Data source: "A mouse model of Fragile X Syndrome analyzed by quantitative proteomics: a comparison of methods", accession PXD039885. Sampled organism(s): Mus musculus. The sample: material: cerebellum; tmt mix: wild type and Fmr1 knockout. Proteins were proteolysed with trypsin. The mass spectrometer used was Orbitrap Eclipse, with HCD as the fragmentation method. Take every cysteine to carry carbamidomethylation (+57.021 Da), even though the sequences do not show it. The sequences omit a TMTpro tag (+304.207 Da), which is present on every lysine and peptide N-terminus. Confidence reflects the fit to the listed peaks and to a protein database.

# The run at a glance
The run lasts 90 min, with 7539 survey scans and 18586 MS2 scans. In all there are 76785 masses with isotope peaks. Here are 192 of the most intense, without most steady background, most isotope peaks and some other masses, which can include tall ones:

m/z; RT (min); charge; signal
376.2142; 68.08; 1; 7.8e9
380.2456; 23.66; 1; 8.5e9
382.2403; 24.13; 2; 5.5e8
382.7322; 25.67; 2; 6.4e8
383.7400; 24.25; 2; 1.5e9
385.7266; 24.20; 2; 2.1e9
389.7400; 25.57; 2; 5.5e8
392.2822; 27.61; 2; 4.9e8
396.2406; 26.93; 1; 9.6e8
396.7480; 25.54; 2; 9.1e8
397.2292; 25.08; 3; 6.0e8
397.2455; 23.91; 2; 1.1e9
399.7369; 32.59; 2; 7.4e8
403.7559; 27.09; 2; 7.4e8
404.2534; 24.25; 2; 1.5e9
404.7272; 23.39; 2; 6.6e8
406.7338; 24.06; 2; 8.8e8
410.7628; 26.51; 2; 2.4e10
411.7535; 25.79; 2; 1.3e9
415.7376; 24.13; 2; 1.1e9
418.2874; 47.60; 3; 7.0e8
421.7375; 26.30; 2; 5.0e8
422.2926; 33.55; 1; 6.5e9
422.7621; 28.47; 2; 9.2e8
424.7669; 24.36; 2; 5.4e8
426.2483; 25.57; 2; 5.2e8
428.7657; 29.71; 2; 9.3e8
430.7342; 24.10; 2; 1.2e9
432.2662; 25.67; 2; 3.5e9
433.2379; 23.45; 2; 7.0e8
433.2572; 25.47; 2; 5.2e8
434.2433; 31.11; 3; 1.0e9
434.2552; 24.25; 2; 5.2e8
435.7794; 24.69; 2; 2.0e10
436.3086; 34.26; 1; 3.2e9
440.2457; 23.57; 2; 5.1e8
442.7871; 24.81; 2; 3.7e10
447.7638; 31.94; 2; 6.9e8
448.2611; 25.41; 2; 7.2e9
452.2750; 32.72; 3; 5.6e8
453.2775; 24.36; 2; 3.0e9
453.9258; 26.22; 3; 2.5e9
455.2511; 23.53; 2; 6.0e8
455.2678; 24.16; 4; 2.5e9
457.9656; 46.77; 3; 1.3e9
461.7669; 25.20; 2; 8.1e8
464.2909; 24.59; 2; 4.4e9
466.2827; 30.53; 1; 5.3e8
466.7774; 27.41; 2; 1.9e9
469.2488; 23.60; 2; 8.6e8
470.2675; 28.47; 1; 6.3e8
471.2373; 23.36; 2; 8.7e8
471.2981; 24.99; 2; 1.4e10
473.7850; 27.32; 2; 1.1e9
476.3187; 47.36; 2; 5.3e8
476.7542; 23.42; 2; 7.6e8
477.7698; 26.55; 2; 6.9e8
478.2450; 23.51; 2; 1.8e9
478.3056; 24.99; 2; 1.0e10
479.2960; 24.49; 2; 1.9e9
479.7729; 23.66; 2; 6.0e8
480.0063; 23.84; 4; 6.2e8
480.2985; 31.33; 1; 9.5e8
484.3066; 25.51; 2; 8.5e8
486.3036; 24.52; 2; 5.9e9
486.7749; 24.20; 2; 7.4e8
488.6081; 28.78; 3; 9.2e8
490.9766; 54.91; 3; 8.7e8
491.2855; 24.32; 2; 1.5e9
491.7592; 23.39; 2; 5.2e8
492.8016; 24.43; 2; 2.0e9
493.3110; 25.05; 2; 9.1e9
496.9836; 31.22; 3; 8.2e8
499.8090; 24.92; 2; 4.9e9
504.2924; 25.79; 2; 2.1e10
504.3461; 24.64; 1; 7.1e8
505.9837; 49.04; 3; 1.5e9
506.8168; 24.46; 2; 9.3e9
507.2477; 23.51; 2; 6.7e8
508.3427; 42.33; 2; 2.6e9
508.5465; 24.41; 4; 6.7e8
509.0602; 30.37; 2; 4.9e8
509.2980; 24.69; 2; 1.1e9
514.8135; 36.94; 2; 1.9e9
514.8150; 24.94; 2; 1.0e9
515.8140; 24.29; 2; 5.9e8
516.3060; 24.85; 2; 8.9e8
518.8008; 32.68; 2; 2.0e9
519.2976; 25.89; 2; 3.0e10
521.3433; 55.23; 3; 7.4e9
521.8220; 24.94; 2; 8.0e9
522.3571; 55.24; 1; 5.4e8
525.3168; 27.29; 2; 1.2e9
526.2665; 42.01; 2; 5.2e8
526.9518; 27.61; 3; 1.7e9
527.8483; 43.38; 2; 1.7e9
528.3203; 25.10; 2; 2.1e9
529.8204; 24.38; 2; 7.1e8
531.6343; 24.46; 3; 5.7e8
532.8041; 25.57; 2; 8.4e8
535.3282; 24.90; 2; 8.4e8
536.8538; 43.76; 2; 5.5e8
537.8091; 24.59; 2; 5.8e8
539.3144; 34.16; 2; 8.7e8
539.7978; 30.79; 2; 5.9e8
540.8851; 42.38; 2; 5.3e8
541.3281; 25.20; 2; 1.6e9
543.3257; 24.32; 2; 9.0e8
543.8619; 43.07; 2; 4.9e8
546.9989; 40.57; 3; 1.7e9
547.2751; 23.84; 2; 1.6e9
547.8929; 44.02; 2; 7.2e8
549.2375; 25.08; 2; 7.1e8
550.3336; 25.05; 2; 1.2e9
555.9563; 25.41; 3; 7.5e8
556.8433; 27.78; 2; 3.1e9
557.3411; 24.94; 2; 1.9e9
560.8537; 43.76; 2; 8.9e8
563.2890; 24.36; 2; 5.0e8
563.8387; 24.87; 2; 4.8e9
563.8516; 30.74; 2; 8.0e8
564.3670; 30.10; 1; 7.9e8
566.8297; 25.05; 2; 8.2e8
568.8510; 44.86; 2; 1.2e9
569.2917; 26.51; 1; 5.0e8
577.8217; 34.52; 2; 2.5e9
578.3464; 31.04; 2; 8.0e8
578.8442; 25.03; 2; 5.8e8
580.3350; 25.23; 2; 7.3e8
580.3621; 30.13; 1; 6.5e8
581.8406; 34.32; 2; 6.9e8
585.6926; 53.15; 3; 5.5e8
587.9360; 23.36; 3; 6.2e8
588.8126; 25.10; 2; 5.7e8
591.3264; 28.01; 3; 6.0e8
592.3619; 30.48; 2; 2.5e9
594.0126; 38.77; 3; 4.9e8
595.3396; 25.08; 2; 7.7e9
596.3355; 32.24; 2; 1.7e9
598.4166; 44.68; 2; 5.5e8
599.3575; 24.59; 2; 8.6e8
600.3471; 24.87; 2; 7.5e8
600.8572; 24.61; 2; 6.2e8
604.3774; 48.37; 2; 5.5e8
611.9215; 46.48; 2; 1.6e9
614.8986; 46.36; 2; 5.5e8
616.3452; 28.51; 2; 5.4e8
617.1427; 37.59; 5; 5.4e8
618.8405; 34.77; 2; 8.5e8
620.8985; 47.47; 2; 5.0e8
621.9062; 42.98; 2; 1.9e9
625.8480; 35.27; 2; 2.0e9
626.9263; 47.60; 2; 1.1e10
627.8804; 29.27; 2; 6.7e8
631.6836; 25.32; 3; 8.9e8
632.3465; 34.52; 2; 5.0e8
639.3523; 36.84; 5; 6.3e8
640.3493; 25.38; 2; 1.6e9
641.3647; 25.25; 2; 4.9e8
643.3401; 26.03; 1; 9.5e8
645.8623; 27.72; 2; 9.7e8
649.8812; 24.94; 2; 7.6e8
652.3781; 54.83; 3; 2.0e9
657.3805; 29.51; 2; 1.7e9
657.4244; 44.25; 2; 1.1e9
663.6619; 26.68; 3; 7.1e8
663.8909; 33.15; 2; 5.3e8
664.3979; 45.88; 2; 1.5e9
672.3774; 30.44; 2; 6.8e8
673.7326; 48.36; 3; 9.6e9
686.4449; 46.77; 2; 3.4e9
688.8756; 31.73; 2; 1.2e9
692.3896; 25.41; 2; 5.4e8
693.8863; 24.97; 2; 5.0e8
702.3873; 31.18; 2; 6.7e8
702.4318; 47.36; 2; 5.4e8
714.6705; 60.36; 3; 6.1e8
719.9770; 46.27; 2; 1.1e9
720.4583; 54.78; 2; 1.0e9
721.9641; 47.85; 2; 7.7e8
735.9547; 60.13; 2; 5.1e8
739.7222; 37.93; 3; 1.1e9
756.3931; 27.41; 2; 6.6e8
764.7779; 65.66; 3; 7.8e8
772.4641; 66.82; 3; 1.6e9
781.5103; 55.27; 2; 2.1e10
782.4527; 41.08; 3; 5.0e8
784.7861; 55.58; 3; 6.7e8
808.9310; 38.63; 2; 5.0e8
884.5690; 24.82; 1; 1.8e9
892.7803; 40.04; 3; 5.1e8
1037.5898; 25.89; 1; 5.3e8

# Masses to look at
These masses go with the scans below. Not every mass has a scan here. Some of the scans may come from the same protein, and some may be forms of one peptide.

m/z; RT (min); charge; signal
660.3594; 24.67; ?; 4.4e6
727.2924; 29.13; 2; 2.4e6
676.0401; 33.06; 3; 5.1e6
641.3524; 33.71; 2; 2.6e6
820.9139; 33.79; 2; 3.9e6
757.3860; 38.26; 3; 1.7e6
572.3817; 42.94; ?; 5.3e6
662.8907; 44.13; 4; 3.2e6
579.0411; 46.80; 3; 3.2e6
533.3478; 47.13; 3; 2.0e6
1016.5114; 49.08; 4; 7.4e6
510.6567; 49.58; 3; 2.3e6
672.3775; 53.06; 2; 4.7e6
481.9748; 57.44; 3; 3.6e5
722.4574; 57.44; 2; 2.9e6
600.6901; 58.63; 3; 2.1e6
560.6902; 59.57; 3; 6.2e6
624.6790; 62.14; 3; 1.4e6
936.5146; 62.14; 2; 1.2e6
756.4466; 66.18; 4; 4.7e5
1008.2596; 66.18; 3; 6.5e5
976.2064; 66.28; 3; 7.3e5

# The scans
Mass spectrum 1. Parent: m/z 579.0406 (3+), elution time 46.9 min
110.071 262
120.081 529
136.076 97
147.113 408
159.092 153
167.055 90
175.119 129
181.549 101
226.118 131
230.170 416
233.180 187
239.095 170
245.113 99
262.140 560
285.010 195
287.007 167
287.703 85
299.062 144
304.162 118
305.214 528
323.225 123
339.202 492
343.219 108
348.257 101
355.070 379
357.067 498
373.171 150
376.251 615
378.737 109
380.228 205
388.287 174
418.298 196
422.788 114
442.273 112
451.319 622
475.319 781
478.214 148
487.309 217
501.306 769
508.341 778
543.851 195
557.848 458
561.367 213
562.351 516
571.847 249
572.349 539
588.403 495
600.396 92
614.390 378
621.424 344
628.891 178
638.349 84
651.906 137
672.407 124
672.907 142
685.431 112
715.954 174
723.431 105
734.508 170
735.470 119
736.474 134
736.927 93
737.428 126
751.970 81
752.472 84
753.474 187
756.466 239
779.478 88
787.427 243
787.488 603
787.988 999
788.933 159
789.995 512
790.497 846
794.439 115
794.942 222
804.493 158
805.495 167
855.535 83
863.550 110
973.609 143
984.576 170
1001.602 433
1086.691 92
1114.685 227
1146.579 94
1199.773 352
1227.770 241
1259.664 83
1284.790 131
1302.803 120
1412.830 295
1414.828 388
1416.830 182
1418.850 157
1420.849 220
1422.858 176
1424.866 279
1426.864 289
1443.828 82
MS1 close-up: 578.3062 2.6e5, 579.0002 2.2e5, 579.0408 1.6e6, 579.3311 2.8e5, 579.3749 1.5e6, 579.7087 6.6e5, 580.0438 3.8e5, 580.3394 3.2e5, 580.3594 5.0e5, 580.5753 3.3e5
Rank 1: LRQAVELLGK [0.99]
Explained peaks: 508.341 y2; 501.306 b6(2+); 451.319 y1; 305.214 tag ion; 557.848 b7(2+); 1001.602 b6; 614.390 b8(2+); 1199.773 a8; 621.424 y3; 1227.770 b8; 756.466 b4-17; 1114.685 b7; 418.298 b1; 734.508 y4; 984.576 b6-17; 973.609 a6; 1284.790 b9; 685.431 b3-17; 863.550 y5; 378.737 b4-17(2+); 343.219 b3-17(2+); 1086.691 a7; 287.703 b2(2+); 855.535 b5-17

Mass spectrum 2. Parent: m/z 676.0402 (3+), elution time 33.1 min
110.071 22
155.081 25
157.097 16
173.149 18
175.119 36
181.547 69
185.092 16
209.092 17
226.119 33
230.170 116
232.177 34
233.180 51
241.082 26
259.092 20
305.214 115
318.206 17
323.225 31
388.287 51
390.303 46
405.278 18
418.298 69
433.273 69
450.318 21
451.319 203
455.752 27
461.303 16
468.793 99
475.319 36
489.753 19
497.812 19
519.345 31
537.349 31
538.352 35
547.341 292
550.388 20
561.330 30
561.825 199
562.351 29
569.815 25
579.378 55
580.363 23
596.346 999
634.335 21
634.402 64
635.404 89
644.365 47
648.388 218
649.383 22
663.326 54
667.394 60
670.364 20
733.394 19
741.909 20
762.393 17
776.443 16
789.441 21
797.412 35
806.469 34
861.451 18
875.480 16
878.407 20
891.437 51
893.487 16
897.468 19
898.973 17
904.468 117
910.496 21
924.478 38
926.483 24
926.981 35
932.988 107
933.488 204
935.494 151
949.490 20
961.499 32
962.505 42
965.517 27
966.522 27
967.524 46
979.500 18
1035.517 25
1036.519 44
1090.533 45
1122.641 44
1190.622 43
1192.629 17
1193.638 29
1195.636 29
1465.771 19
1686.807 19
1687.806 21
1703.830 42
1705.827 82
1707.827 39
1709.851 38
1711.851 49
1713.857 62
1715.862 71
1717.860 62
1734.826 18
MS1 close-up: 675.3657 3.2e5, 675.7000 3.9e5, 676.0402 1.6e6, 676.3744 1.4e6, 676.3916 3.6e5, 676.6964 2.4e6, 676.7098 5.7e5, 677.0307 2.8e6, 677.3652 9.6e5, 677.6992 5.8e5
Rank 1: QQDLDGELRSEK [0.99]
Explained peaks: 451.319 y1; 561.825 y7(2+); 904.468 b5; 305.214 tag ion; 468.793 y5(2+); 433.273 b1; 667.394 y3; 1090.533 b7; 1122.641 y7; 806.469 y4-17; 561.330 b2; 562.351 y2-18; 580.363 y2; 649.383 y3-18; 789.441 b4; 670.364 prec-17(3+); 733.394 y10(2+); 1465.771 y10; 405.278 a1

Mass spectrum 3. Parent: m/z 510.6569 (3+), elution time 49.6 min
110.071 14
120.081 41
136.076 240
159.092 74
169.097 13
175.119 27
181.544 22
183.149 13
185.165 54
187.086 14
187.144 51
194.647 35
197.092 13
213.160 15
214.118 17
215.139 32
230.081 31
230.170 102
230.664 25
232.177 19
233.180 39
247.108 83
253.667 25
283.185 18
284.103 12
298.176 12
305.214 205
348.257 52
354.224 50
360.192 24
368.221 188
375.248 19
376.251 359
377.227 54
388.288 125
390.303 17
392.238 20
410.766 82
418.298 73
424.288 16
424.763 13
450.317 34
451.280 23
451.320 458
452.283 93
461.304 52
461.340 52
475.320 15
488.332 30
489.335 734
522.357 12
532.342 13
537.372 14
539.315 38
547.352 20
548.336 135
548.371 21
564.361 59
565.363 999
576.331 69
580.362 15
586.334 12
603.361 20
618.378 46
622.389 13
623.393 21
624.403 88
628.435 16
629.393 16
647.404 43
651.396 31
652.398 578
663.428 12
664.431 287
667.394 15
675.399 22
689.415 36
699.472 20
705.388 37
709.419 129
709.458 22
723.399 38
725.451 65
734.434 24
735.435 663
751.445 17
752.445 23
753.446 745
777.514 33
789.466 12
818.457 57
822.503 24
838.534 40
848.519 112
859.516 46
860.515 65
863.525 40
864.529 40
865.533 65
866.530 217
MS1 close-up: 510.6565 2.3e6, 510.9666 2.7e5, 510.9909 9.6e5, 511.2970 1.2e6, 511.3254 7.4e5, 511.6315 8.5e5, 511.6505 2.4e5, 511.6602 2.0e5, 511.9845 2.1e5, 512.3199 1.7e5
Rank 1: ALYTLVNK [0.99]
Explained peaks: 565.363 y2; 753.446 b4; 489.335 b2; 735.435 b4-18; 652.398 b3; 451.320 y1; 376.251 b1; 664.431 y3; 136.076 Y immonium; 866.530 b5; 305.214 tag ion; 548.336 y2-17; 848.519 b5-18; 624.403 a3; 725.451 a4; 185.165 internal LV-28; 348.257 a1; 461.340 a2; 187.144 internal TL-28; 647.404 y3-17; 838.534 a5; 777.514 y4; 215.139 internal TL; 547.352 y2-18; 283.185 y2(2+); 214.118 internal VN; 213.160 internal LV

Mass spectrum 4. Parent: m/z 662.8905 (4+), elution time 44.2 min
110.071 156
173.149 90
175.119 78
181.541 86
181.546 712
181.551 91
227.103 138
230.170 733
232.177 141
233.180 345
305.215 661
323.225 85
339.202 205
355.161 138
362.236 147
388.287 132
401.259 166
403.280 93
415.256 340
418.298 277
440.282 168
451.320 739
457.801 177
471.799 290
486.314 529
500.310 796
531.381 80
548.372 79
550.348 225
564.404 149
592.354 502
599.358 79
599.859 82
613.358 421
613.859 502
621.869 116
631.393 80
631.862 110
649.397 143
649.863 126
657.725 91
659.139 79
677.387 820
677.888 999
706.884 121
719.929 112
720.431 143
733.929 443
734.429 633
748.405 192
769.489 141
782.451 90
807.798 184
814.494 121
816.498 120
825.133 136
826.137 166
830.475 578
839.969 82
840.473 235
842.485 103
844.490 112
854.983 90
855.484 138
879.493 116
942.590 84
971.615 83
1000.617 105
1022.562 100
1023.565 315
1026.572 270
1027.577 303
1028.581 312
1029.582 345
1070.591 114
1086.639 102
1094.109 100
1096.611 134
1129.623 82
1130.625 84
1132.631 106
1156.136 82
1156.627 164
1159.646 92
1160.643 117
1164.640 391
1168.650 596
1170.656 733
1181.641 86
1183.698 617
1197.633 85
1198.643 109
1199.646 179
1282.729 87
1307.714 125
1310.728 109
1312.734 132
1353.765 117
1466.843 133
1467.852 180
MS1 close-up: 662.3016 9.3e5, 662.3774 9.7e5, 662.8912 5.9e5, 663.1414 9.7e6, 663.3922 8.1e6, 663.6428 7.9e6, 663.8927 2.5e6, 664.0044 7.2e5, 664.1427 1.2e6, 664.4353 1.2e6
Rank 1: none found

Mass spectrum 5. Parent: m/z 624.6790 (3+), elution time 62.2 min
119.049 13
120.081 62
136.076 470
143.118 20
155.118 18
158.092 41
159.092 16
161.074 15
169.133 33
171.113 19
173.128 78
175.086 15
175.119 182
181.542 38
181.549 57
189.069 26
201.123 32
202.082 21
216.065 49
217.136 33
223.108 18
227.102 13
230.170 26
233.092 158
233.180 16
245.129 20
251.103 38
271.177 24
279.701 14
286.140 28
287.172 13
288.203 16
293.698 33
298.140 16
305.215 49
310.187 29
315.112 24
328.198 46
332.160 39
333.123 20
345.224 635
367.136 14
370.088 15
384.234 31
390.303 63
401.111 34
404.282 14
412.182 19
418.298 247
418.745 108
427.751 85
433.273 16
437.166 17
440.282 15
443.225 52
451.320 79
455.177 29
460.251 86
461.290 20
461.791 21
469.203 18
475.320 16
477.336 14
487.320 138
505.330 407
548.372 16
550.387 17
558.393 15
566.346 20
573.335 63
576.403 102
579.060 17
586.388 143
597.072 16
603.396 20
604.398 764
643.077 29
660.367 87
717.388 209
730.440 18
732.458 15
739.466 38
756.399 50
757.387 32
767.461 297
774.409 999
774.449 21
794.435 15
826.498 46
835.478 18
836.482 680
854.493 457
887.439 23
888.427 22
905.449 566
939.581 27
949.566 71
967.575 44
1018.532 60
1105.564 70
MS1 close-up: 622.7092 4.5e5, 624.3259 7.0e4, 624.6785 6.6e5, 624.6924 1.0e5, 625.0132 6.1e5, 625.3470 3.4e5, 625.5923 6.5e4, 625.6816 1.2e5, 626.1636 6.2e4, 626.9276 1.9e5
Rank 1: ISVYSIMGGSIDGLR [0.99]
Explained peaks: 774.409 y8; 604.398 b3; 836.482 b5-18; 345.224 y3; 905.449 y9; 136.076 Y immonium; 854.493 b5; 505.330 b2; 767.461 b4; 418.298 b1; 717.388 y7; 175.119 y1; 233.092 internal YS-18; 586.388 b3-18; 487.320 b2-18; 576.403 a3; 660.367 y6; 460.251 y4; 173.128 internal SI-28; 949.566 b6-18; 1105.564 y11; 573.335 y5; 390.303 a1; 1018.532 y10; 443.225 y4-17; 756.399 y8-18; 305.215 tag ion; 328.198 y3-17; 826.498 a5; 967.575 b6; 158.092 y1-17; 332.160 internal SIM; 251.103 internal YS; 739.466 a4; 217.136 internal IM-28; 757.387 y8-17; 201.123 internal SI; 286.140 internal IDG; 939.581 a6; 189.069 internal MG; 271.177 y2-17; 887.439 y9-18; 888.427 y9-17; 202.082 internal GGS; 245.129 internal IM; 143.118 internal GL-28; 333.123 internal MGGS; 171.113 internal GL; 223.108 internal YS-28; 288.203 y2; 161.074 internal MG-28; 477.336 a2; 287.172 y5(2+)

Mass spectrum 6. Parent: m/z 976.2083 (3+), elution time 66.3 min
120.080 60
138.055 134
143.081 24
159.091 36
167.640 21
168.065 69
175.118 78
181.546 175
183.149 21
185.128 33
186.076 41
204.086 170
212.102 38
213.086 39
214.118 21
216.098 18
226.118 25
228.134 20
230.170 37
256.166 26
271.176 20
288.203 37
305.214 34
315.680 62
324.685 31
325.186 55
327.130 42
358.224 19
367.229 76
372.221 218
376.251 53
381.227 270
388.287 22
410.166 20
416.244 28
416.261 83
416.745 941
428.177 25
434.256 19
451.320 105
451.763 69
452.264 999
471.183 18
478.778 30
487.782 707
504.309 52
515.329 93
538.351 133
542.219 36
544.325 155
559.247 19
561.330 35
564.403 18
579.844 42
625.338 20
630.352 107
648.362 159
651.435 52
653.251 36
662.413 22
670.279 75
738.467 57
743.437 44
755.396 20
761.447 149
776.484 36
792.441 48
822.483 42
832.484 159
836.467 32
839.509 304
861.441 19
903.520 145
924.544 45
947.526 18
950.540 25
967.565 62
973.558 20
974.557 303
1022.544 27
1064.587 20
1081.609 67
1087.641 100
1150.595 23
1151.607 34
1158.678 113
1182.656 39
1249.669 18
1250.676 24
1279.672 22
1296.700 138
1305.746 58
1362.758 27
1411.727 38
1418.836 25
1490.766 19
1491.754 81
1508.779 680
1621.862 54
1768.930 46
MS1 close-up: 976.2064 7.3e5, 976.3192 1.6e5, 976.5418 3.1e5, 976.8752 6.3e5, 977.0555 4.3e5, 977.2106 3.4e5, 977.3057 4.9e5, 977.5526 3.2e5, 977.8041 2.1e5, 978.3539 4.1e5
Rank 1: AQGSIAAALAFLPDNTNQPNIVQLR [0.99]
Explained peaks: 1508.779 y13; 839.509 y7; 974.557 b8; 648.362 b4; 832.484 b6; 761.447 b5; 903.520 b7; 1296.700 y11; 1158.678 b10; 630.352 b4-18; 1087.641 b9; 515.329 y4; 416.261 y3; 1491.754 y13-17; 175.118 y1; 670.279 internal PDNTNQ; 1081.609 y9; 967.565 y8; 120.080 F immonium; 1305.746 b11; 325.186 internal PNI; 1621.862 y14; 376.251 b1; 504.309 b2; 1768.930 y15; 743.437 b5-18; 327.130 internal PDN; 822.483 y7-17; 1182.656 y10; 1411.727 y12; 288.203 y2; 542.219 internal PDNTN; 561.330 b3; 305.214 tag ion; 256.166 internal IAA; 428.177 internal PDNT; 950.540 y8-17; 1418.836 b12; 1279.672 y11-17; 214.118 internal AAA; 271.176 y2-17; 1064.587 y9-17; 1490.766 y13-18

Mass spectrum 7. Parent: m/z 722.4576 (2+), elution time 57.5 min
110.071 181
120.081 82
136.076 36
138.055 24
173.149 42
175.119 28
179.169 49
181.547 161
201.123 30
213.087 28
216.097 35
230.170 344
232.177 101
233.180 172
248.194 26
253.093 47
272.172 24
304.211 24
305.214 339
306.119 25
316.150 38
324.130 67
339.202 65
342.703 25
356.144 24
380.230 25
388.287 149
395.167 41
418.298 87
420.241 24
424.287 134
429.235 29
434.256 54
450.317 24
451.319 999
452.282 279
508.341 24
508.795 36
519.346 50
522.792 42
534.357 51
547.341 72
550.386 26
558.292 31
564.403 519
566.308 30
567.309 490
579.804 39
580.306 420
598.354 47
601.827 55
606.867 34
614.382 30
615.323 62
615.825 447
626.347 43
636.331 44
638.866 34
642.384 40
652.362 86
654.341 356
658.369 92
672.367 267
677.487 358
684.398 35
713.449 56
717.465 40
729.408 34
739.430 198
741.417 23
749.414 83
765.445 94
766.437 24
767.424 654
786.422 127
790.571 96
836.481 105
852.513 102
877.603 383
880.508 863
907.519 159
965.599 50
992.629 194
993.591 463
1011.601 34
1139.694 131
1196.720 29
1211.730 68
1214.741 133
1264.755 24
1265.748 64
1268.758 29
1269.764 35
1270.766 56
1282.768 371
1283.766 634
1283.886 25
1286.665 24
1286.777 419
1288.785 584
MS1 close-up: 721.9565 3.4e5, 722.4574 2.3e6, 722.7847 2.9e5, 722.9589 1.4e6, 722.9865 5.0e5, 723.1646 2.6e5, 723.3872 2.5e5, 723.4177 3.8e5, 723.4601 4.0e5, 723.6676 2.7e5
Rank 1: FDSLLLK [0.99]
Explained peaks: 451.319 y1; 880.508 b5; 767.424 b4; 564.403 y2; 567.309 b2; 993.591 b6; 877.603 y5; 677.487 y3; 654.341 b3; 305.214 tag ion; 452.282 b1; 739.430 a4; 992.629 y6; 424.287 a1; 852.513 a5; 790.571 y4; 749.414 b4-18; 120.081 F immonium; 713.449 prec-18(2+); 965.599 a6; 636.331 b3-18; 626.347 a3; 316.150 internal DSL; 201.123 internal SL; 429.235 internal DSLL

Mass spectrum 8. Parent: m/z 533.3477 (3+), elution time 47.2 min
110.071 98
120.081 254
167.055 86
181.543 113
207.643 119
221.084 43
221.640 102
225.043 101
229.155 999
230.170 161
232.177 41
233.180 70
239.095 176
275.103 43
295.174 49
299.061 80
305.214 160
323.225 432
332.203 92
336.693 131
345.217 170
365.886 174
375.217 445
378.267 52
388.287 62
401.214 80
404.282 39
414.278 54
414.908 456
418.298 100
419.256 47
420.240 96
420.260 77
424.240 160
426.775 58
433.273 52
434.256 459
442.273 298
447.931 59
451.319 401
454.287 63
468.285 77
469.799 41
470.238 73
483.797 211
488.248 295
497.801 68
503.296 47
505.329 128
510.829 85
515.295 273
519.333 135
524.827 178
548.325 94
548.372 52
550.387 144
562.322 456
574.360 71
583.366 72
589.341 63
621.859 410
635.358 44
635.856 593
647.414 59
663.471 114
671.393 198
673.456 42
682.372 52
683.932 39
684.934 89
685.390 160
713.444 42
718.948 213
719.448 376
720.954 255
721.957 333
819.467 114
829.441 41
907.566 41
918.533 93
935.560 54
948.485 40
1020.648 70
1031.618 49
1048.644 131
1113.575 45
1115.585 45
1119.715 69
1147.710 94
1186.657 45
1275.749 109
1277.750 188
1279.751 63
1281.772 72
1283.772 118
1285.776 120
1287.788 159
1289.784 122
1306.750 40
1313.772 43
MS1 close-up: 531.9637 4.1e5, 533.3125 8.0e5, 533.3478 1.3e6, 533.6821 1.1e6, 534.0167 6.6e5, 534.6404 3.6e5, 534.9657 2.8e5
Rank 1: LRDFVLVK [0.90]
Explained peaks: 451.319 y1; 120.081 F immonium; 524.827 b6(2+); 345.217 b3(2+); 305.214 tag ion; 550.387 y2; 1048.644 b6; 663.471 y3; 819.467 b4-17; 418.298 b1; 1147.710 b7; 918.533 b5-17; 468.285 b5(2+); 574.360 b7(2+); 1020.648 a6; 1119.715 a7; 935.560 b5; 1031.618 b6-17; 907.566 a5

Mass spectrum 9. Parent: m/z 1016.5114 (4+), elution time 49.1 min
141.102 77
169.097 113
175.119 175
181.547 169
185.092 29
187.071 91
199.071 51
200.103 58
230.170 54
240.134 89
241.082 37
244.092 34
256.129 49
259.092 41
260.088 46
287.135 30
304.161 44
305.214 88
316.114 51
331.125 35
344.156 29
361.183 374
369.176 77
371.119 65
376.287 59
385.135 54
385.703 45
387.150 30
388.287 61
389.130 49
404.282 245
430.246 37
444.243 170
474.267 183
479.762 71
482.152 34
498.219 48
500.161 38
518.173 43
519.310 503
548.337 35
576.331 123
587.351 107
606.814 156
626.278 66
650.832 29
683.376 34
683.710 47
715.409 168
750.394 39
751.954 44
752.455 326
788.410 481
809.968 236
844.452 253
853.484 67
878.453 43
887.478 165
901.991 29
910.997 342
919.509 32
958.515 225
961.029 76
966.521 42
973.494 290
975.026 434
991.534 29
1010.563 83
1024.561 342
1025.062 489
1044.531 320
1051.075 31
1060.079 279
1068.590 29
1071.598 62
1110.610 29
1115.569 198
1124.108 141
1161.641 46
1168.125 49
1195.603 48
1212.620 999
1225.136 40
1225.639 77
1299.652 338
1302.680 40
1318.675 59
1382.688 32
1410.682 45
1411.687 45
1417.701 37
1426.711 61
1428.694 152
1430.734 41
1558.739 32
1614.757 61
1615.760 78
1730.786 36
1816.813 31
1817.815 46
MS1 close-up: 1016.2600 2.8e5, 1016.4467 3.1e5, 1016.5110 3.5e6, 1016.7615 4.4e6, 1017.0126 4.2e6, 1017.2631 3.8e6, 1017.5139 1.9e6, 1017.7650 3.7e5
Rank 1: VDGPDVALKDSDQVAQSDGEESPAAEEQLLGER [0.99]
Explained peaks: 1212.620 y11; 519.310 b2; 1025.062 b14(2+)+i; 788.410 b5; 975.026 b13(2+); 361.183 y3; 1024.561 b14(2+); 910.997 b12(2+); 1299.652 y12; 752.455 b9(2+); 1044.531 y9; 973.494 y8; 1060.079 b15(2+); 844.452 y7; 404.282 b1; 809.968 b10(2+); 958.515 b7; 1115.569 y10; 474.267 y4; 175.119 y1; 715.409 y6; 887.478 b6; 606.814 y11(2+); 1428.694 y13; 1124.108 b16(2+); 576.331 b3; 169.097 internal PA; 587.351 y5; 187.071 internal GE; 240.134 internal PAA; 305.214 tag ion; 1615.760 y15+i; 1225.639 b18(2+)+i; 141.102 internal PA-28; 369.176 internal GPDV; 853.484 b11(2+); 626.278 internal PAAEEQ; 1071.598 b8; 1614.757 y15; 376.287 a1; 200.103 internal AQ; 385.135 internal DGPD; 316.114 internal GEE; 389.130 internal SDGE; 256.129 internal SPA; 498.219 internal PAAEE; 1195.603 y11-17; 1817.815 y17+i; 260.088 internal SDG; 1411.687 y13-18+i; 1410.682 y13-18; 304.161 y2; 966.521 b13-17(2+); 259.092 internal EE; 1225.136 b18(2+); 750.394 internal KDSD; 241.082 internal EE-18; 1417.701 b22-17(2+); 331.125 internal SDQ; 548.337 a3; 244.092 internal DQ; 1382.688 b21(2+); 1816.813 y17; 1051.075 b15-18(2+); 387.150 internal EEQ; 287.135 y2-17; 344.156 y3-17; 185.092 internal SP; 901.991 b12-18(2+)

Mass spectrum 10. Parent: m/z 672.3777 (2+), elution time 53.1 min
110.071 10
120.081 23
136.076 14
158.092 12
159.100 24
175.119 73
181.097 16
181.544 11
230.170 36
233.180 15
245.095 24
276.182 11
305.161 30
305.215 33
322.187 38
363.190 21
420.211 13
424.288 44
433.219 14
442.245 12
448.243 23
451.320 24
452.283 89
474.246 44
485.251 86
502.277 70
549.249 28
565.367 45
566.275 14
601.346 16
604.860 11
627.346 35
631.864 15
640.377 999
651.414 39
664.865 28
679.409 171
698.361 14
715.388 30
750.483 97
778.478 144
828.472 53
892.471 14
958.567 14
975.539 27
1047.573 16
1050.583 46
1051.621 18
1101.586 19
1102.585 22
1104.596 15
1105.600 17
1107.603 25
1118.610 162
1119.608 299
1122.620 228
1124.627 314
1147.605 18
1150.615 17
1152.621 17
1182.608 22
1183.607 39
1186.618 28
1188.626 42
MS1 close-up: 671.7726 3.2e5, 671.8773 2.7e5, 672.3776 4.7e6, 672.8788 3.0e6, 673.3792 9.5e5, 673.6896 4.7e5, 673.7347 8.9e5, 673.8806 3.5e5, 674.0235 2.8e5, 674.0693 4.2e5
Rank 1: FLNVPM[Oxidation]FR [0.99]
Explained peaks: 640.377 prec-64(2+); 679.409 b3; 778.478 b4; 750.483 a4; 452.283 b1; 175.119 y1; 502.277 y4-64; 828.472 y7-64; 565.367 b2; 424.288 a1; 651.414 a3; 322.187 y2; 305.215 tag ion; 715.388 y6-64; 305.161 y2-17; 549.249 y4-17; 120.081 F immonium; 601.346 y5-64; 566.275 y4; 958.567 b6-64; 892.471 y7; 158.092 y1-17

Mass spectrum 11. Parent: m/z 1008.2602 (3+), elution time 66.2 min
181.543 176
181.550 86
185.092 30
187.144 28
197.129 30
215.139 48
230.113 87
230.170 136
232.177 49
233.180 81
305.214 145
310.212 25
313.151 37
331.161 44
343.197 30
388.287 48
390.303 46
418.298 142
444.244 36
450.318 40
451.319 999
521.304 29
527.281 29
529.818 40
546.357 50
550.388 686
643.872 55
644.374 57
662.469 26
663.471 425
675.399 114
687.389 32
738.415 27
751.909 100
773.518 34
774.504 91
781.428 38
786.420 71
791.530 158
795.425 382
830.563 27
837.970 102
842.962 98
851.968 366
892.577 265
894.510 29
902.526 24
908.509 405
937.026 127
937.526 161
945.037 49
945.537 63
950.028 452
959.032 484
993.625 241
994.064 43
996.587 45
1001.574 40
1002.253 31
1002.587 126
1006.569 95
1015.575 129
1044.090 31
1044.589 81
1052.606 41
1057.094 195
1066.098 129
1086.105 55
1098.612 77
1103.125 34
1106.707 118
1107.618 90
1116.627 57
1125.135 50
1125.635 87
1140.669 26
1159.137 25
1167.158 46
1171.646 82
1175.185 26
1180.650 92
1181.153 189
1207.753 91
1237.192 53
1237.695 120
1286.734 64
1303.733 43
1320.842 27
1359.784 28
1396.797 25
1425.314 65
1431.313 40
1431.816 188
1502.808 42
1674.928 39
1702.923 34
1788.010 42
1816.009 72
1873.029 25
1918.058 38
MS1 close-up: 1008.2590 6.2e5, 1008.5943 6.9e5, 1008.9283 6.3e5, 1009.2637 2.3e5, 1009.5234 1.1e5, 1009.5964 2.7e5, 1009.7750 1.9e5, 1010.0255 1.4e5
Rank 1: LQELNRVESESLLTLTTQLVK [0.99]
Explained peaks: 451.319 y1; 550.388 y2; 959.032 b14(2+); 950.028 b14-18(2+); 663.471 y3; 908.509 b13(2+); 795.425 b11(2+); 851.968 b12(2+); 892.577 y5; 993.625 y6; 1057.094 b16-18(2+); 1181.153 b18(2+)+i; 791.530 y4; 305.214 tag ion; 418.298 b1; 1066.098 b16(2+); 1015.575 b15(2+); 1002.587 prec-17(3+); 1237.695 b19(2+)+i; 1106.707 y7; 675.399 b3; 751.909 b10(2+); 842.962 b12-18(2+); 1006.569 b15-18(2+); 1180.650 b18(2+); 1207.753 y8; 774.504 y4-17; 1107.618 b17-18(2+); 230.113 internal TQ; 1171.646 b18-18(2+); 1816.009 b13; 786.420 b11-18(2+); 1286.734 b8; 644.374 b8(2+)+i; 1116.627 b17(2+); 643.872 b8(2+); 1237.192 b19(2+); 546.357 b2; 215.139 internal LT; 390.303 a1; 331.161 internal TTQ; 1502.808 b10; 1788.010 a13; 1052.606 y16-17(2+); 529.818 b6(2+); 1674.928 a12; 313.151 internal TTQ-18; 444.244 internal LTTQ; 1702.923 b12; 773.518 y4-18; 687.389 b9(2+); 1002.253 prec-18(3+); 343.197 internal TQL; 197.129 internal LT-18; 521.304 b6-17(2+); 187.144 internal LT-28; 1320.842 y9; 1140.669 b7-17; 902.526 b5

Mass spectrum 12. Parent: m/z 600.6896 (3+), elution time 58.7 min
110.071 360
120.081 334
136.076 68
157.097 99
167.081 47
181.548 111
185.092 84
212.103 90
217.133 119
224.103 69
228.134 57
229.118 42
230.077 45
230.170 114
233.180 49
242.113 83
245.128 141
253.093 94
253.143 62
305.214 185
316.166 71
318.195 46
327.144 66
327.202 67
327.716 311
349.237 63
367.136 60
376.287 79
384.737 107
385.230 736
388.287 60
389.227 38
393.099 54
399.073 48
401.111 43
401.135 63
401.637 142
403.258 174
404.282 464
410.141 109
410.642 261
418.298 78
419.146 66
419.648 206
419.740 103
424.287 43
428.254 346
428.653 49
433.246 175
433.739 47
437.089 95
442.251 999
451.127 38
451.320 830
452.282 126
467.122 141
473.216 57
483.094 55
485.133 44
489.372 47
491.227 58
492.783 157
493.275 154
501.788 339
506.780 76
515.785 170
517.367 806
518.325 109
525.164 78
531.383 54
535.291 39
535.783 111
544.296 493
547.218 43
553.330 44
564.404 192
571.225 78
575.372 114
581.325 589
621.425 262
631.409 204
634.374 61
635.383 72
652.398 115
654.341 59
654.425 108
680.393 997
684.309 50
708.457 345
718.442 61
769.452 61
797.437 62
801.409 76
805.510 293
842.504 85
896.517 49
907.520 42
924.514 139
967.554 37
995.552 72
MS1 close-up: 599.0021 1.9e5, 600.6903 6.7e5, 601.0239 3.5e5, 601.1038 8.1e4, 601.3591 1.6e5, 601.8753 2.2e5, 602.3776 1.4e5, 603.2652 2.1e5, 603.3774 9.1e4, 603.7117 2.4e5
Rank 1: not identified

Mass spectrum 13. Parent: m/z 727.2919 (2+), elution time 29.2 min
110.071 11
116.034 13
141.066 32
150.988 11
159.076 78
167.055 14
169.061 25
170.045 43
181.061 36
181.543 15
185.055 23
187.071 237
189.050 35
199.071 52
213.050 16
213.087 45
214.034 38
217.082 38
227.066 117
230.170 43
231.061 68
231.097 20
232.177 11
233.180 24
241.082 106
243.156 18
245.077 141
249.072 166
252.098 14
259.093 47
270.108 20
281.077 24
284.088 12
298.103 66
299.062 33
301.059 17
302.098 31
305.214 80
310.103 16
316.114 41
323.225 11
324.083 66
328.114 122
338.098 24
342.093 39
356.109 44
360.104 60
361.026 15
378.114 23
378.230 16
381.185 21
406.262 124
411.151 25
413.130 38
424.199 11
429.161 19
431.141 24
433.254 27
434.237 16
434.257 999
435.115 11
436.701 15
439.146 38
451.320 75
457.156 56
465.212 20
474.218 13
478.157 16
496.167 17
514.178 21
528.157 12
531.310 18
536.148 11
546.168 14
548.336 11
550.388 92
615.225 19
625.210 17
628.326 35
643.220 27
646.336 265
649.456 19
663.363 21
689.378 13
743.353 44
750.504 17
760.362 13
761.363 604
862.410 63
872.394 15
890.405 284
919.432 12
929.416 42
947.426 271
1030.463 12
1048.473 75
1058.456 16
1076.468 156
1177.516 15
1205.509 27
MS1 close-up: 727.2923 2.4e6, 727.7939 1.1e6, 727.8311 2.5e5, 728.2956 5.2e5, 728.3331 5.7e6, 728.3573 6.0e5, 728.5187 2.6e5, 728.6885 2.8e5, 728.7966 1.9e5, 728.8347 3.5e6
Rank 1: EPDDEGEEDD [0.99]
Explained peaks: 434.257 b1; 761.363 b4; 890.405 b5; 947.426 b6; 646.336 b3; 187.071 internal EG; 249.072 y2; 1076.468 b7; 245.077 internal DE; 406.262 a1; 328.114 internal PDD; 227.066 internal DE-18; 241.082 internal EE-18; 305.214 tag ion; 159.076 internal EG-28; 1048.473 a7; 231.061 y2-18; 298.103 internal EGE-18; 862.410 a5; 360.104 y3-18; 457.156 internal PDDE; 259.093 internal EE; 213.087 internal PD; 743.353 b4-18; 929.416 b6-18; 316.114 internal EGE; 217.082 internal DE-28; 628.326 b3-18; 302.098 internal DEG; 1205.509 b8; 643.220 internal PDDEGE; 169.061 internal EG-18; 431.141 internal DEGE; 378.114 y3; 514.178 internal PDDEG; 231.097 internal EE-28; 531.310 b2; 1058.456 b7-18; 1177.516 a8; 872.394 b5-18; 546.168 y5-18; 116.034 y1-18; 284.088 internal DEG-18; 919.432 a6

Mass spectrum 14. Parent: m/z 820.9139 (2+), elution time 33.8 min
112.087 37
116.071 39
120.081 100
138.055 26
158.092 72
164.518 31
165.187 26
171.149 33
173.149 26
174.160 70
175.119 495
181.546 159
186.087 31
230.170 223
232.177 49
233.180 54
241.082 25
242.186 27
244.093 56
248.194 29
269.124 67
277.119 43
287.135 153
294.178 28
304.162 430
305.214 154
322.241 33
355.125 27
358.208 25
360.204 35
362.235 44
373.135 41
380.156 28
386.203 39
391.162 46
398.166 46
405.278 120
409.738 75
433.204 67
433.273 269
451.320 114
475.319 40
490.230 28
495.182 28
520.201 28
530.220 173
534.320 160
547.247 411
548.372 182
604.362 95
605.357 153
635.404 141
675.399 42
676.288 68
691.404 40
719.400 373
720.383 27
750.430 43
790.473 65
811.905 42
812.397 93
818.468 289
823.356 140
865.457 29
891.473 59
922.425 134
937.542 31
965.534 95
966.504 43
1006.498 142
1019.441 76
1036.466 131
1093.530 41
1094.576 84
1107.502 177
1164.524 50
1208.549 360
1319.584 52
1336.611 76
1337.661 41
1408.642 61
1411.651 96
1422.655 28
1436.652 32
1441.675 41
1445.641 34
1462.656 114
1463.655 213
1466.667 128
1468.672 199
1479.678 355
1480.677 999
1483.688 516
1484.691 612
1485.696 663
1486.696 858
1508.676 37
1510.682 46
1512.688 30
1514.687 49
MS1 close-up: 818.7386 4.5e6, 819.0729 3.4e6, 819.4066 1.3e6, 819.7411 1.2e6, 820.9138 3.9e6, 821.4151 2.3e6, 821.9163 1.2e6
Rank 1: QTANVFENEER [0.99]
Explained peaks: 175.119 y1; 304.162 y2; 547.247 y4; 719.400 b4; 1208.549 y10; 818.468 b5; 433.273 b1; 1107.502 y9; 530.220 y4-17; 534.320 b2; 305.214 tag ion; 605.357 b3; 287.135 y2-17; 823.356 y6; 922.425 y7; 1036.466 y8; 405.278 a1; 120.081 F immonium; 965.534 b6; 812.397 prec-17(2+); 1094.576 b7; 1019.441 y8-17; 158.092 y1-17; 676.288 y5; 433.204 y3; 790.473 a5; 391.162 internal FEN; 811.905 prec-18(2+); 373.135 internal ENE; 1337.661 b9; 691.404 a4; 386.203 internal TANV; 112.087 R-17 immonium; 937.542 a6; 490.230 internal NVFE; 520.201 internal FENE; 355.125 internal ENE-18

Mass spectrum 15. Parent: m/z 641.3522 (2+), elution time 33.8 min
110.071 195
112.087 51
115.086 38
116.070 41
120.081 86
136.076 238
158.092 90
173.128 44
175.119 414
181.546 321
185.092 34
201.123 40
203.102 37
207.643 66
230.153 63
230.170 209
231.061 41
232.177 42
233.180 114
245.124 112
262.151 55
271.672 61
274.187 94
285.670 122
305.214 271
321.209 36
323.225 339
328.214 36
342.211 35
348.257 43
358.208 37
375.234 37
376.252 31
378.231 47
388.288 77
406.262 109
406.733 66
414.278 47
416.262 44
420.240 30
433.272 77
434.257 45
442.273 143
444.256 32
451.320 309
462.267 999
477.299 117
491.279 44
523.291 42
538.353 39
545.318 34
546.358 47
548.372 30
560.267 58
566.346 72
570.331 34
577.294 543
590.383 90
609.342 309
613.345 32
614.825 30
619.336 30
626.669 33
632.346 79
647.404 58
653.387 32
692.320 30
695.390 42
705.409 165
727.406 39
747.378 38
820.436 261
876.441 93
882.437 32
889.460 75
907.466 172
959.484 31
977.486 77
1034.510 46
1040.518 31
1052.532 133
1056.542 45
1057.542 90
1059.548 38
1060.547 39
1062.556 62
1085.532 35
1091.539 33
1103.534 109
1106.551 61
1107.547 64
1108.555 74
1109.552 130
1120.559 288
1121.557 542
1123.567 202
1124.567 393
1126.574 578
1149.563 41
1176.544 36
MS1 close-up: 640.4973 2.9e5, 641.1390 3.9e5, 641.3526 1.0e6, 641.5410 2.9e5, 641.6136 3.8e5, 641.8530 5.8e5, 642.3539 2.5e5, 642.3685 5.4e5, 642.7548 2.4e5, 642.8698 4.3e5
Rank 1: TAIDDSLSR [0.99]
Explained peaks: 462.267 y4; 577.294 y5; 175.119 y1; 305.214 tag ion; 820.436 b5; 907.466 b6; 705.409 b4; 477.299 b2; 245.124 y2-17; 406.262 b1; 876.441 y8; 590.383 b3; 158.092 y1-17; 632.346 prec-18(2+); 889.460 b6-18; 560.267 y5-17; 262.151 y2; 112.087 R-17 immonium; 375.234 y3; 358.208 y3-17; 444.256 y4-18; 692.320 y6

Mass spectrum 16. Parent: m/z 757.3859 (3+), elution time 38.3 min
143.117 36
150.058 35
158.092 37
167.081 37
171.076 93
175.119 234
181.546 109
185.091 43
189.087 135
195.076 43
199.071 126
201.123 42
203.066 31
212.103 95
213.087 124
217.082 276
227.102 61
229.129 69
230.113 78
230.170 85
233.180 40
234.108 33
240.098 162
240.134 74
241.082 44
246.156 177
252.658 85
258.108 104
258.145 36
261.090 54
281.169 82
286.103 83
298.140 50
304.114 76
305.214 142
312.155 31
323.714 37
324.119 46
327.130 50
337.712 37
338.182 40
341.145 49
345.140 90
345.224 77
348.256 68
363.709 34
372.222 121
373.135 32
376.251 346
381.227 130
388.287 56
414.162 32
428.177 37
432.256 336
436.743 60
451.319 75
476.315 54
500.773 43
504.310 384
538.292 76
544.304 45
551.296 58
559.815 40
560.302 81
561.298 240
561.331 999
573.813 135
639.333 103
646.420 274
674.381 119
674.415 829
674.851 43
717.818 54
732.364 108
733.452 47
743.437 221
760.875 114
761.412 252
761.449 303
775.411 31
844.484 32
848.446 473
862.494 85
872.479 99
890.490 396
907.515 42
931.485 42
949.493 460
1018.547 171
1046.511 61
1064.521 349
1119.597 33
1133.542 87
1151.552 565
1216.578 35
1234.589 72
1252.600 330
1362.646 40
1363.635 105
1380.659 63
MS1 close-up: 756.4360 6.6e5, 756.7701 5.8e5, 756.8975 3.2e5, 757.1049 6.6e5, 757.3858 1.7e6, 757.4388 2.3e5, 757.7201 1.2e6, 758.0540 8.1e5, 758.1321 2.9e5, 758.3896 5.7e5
Rank 1: AQGLSEQTSDTSSLESVAR [0.99]
Explained peaks: 561.331 b3; 674.415 b4; 1151.552 y11; 848.446 y8; 949.493 y9; 890.490 b6; 504.310 b2; 1064.521 y10; 376.251 b1; 432.256 y4; 1252.600 y12; 761.449 b5; 217.082 internal SE; 646.420 a4; 761.412 y7; 561.298 y5; 175.119 y1; 743.437 b5-18; 246.156 y2; 1018.547 b7; 240.098 internal EQ-18; 305.214 tag ion; 189.087 internal TS; 199.071 internal SE-18; 674.381 y6; 1363.635 y13-17; 258.108 internal EQ; 872.479 b6-18; 212.103 internal QT-18; 171.076 internal TS-18; 345.140 internal SEQ; 1133.542 y11-18; 862.494 a6; 286.103 internal TSD-18; 230.113 internal QT; 345.224 y3; 304.114 internal TSD; 240.134 internal GLS-18; 1234.589 y12-18; 229.129 y2-17; 348.256 a1; 1380.659 y13; 1046.511 y10-18; 476.315 a2; 327.130 internal SEQ-18; 733.452 a5; 544.304 b3-17; 931.485 y9-18; 201.123 internal LS; 1362.646 y13-18; 158.092 y1-17; 258.145 internal GLS; 1119.597 b8; 203.066 internal SD

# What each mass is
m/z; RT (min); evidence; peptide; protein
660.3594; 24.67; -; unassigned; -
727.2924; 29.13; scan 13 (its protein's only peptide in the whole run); EPDDEGEEDD; Anp32a (rests on one peptide)
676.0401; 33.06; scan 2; QQDLDGELRSEK; Cdc5l
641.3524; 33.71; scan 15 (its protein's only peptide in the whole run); TAIDDSLSR; Exph5 (rests on one peptide)
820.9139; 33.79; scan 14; QTANVFENEER; Napg
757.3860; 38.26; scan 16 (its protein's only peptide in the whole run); AQGLSEQTSDTSSLESVAR; Nfx1 (rests on one peptide)
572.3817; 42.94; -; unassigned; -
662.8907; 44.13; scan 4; unassigned; -
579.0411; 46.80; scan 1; LRQAVELLGK; Napg
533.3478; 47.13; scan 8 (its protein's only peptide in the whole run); LRDFVLVK; Hat1 (rests on one peptide)
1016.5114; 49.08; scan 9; VDGPDVALKDSDQVAQSDGEESPAAEEQLLGER; Sec31a
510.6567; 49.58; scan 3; ALYTLVNK; Mrps27
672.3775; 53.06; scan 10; FLNVPM[Oxidation]FR; Xpo1
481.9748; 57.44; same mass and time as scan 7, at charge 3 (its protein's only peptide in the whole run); FDSLLLK; Zgpat (rests on one peptide)
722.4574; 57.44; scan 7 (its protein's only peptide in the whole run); FDSLLLK; Zgpat (rests on one peptide)
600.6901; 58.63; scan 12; unassigned; -
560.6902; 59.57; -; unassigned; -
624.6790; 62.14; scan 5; ISVYSIMGGSIDGLR; Sec31a
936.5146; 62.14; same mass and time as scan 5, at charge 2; ISVYSIMGGSIDGLR; Sec31a
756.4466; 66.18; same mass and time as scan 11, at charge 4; LQELNRVESESLLTLTTQLVK; Mrps27
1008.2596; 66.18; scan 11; LQELNRVESESLLTLTTQLVK; Mrps27
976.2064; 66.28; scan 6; AQGSIAAALAFLPDNTNQPNIVQLR; Sec31a

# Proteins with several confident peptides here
- Scans 1 and 14: 2 peptides of Gamma-soluble NSF attachment protein (Napg, Q9CWZ7). These scans cover residues 139-159 of its 312 residues.
- Scans 3 and 11: 2 peptides of Small ribosomal subunit protein mS27 (Mrps27, Q8BK72). These scans cover residues 125-132 and 342-362 of its 415 residues.
- Scans 5, 6 and 9: 3 peptides of Protein transport protein Sec31A (Sec31a, Q3UPL0). These scans cover residues 328-342, 510-542 and 758-782 of its 1230 residues.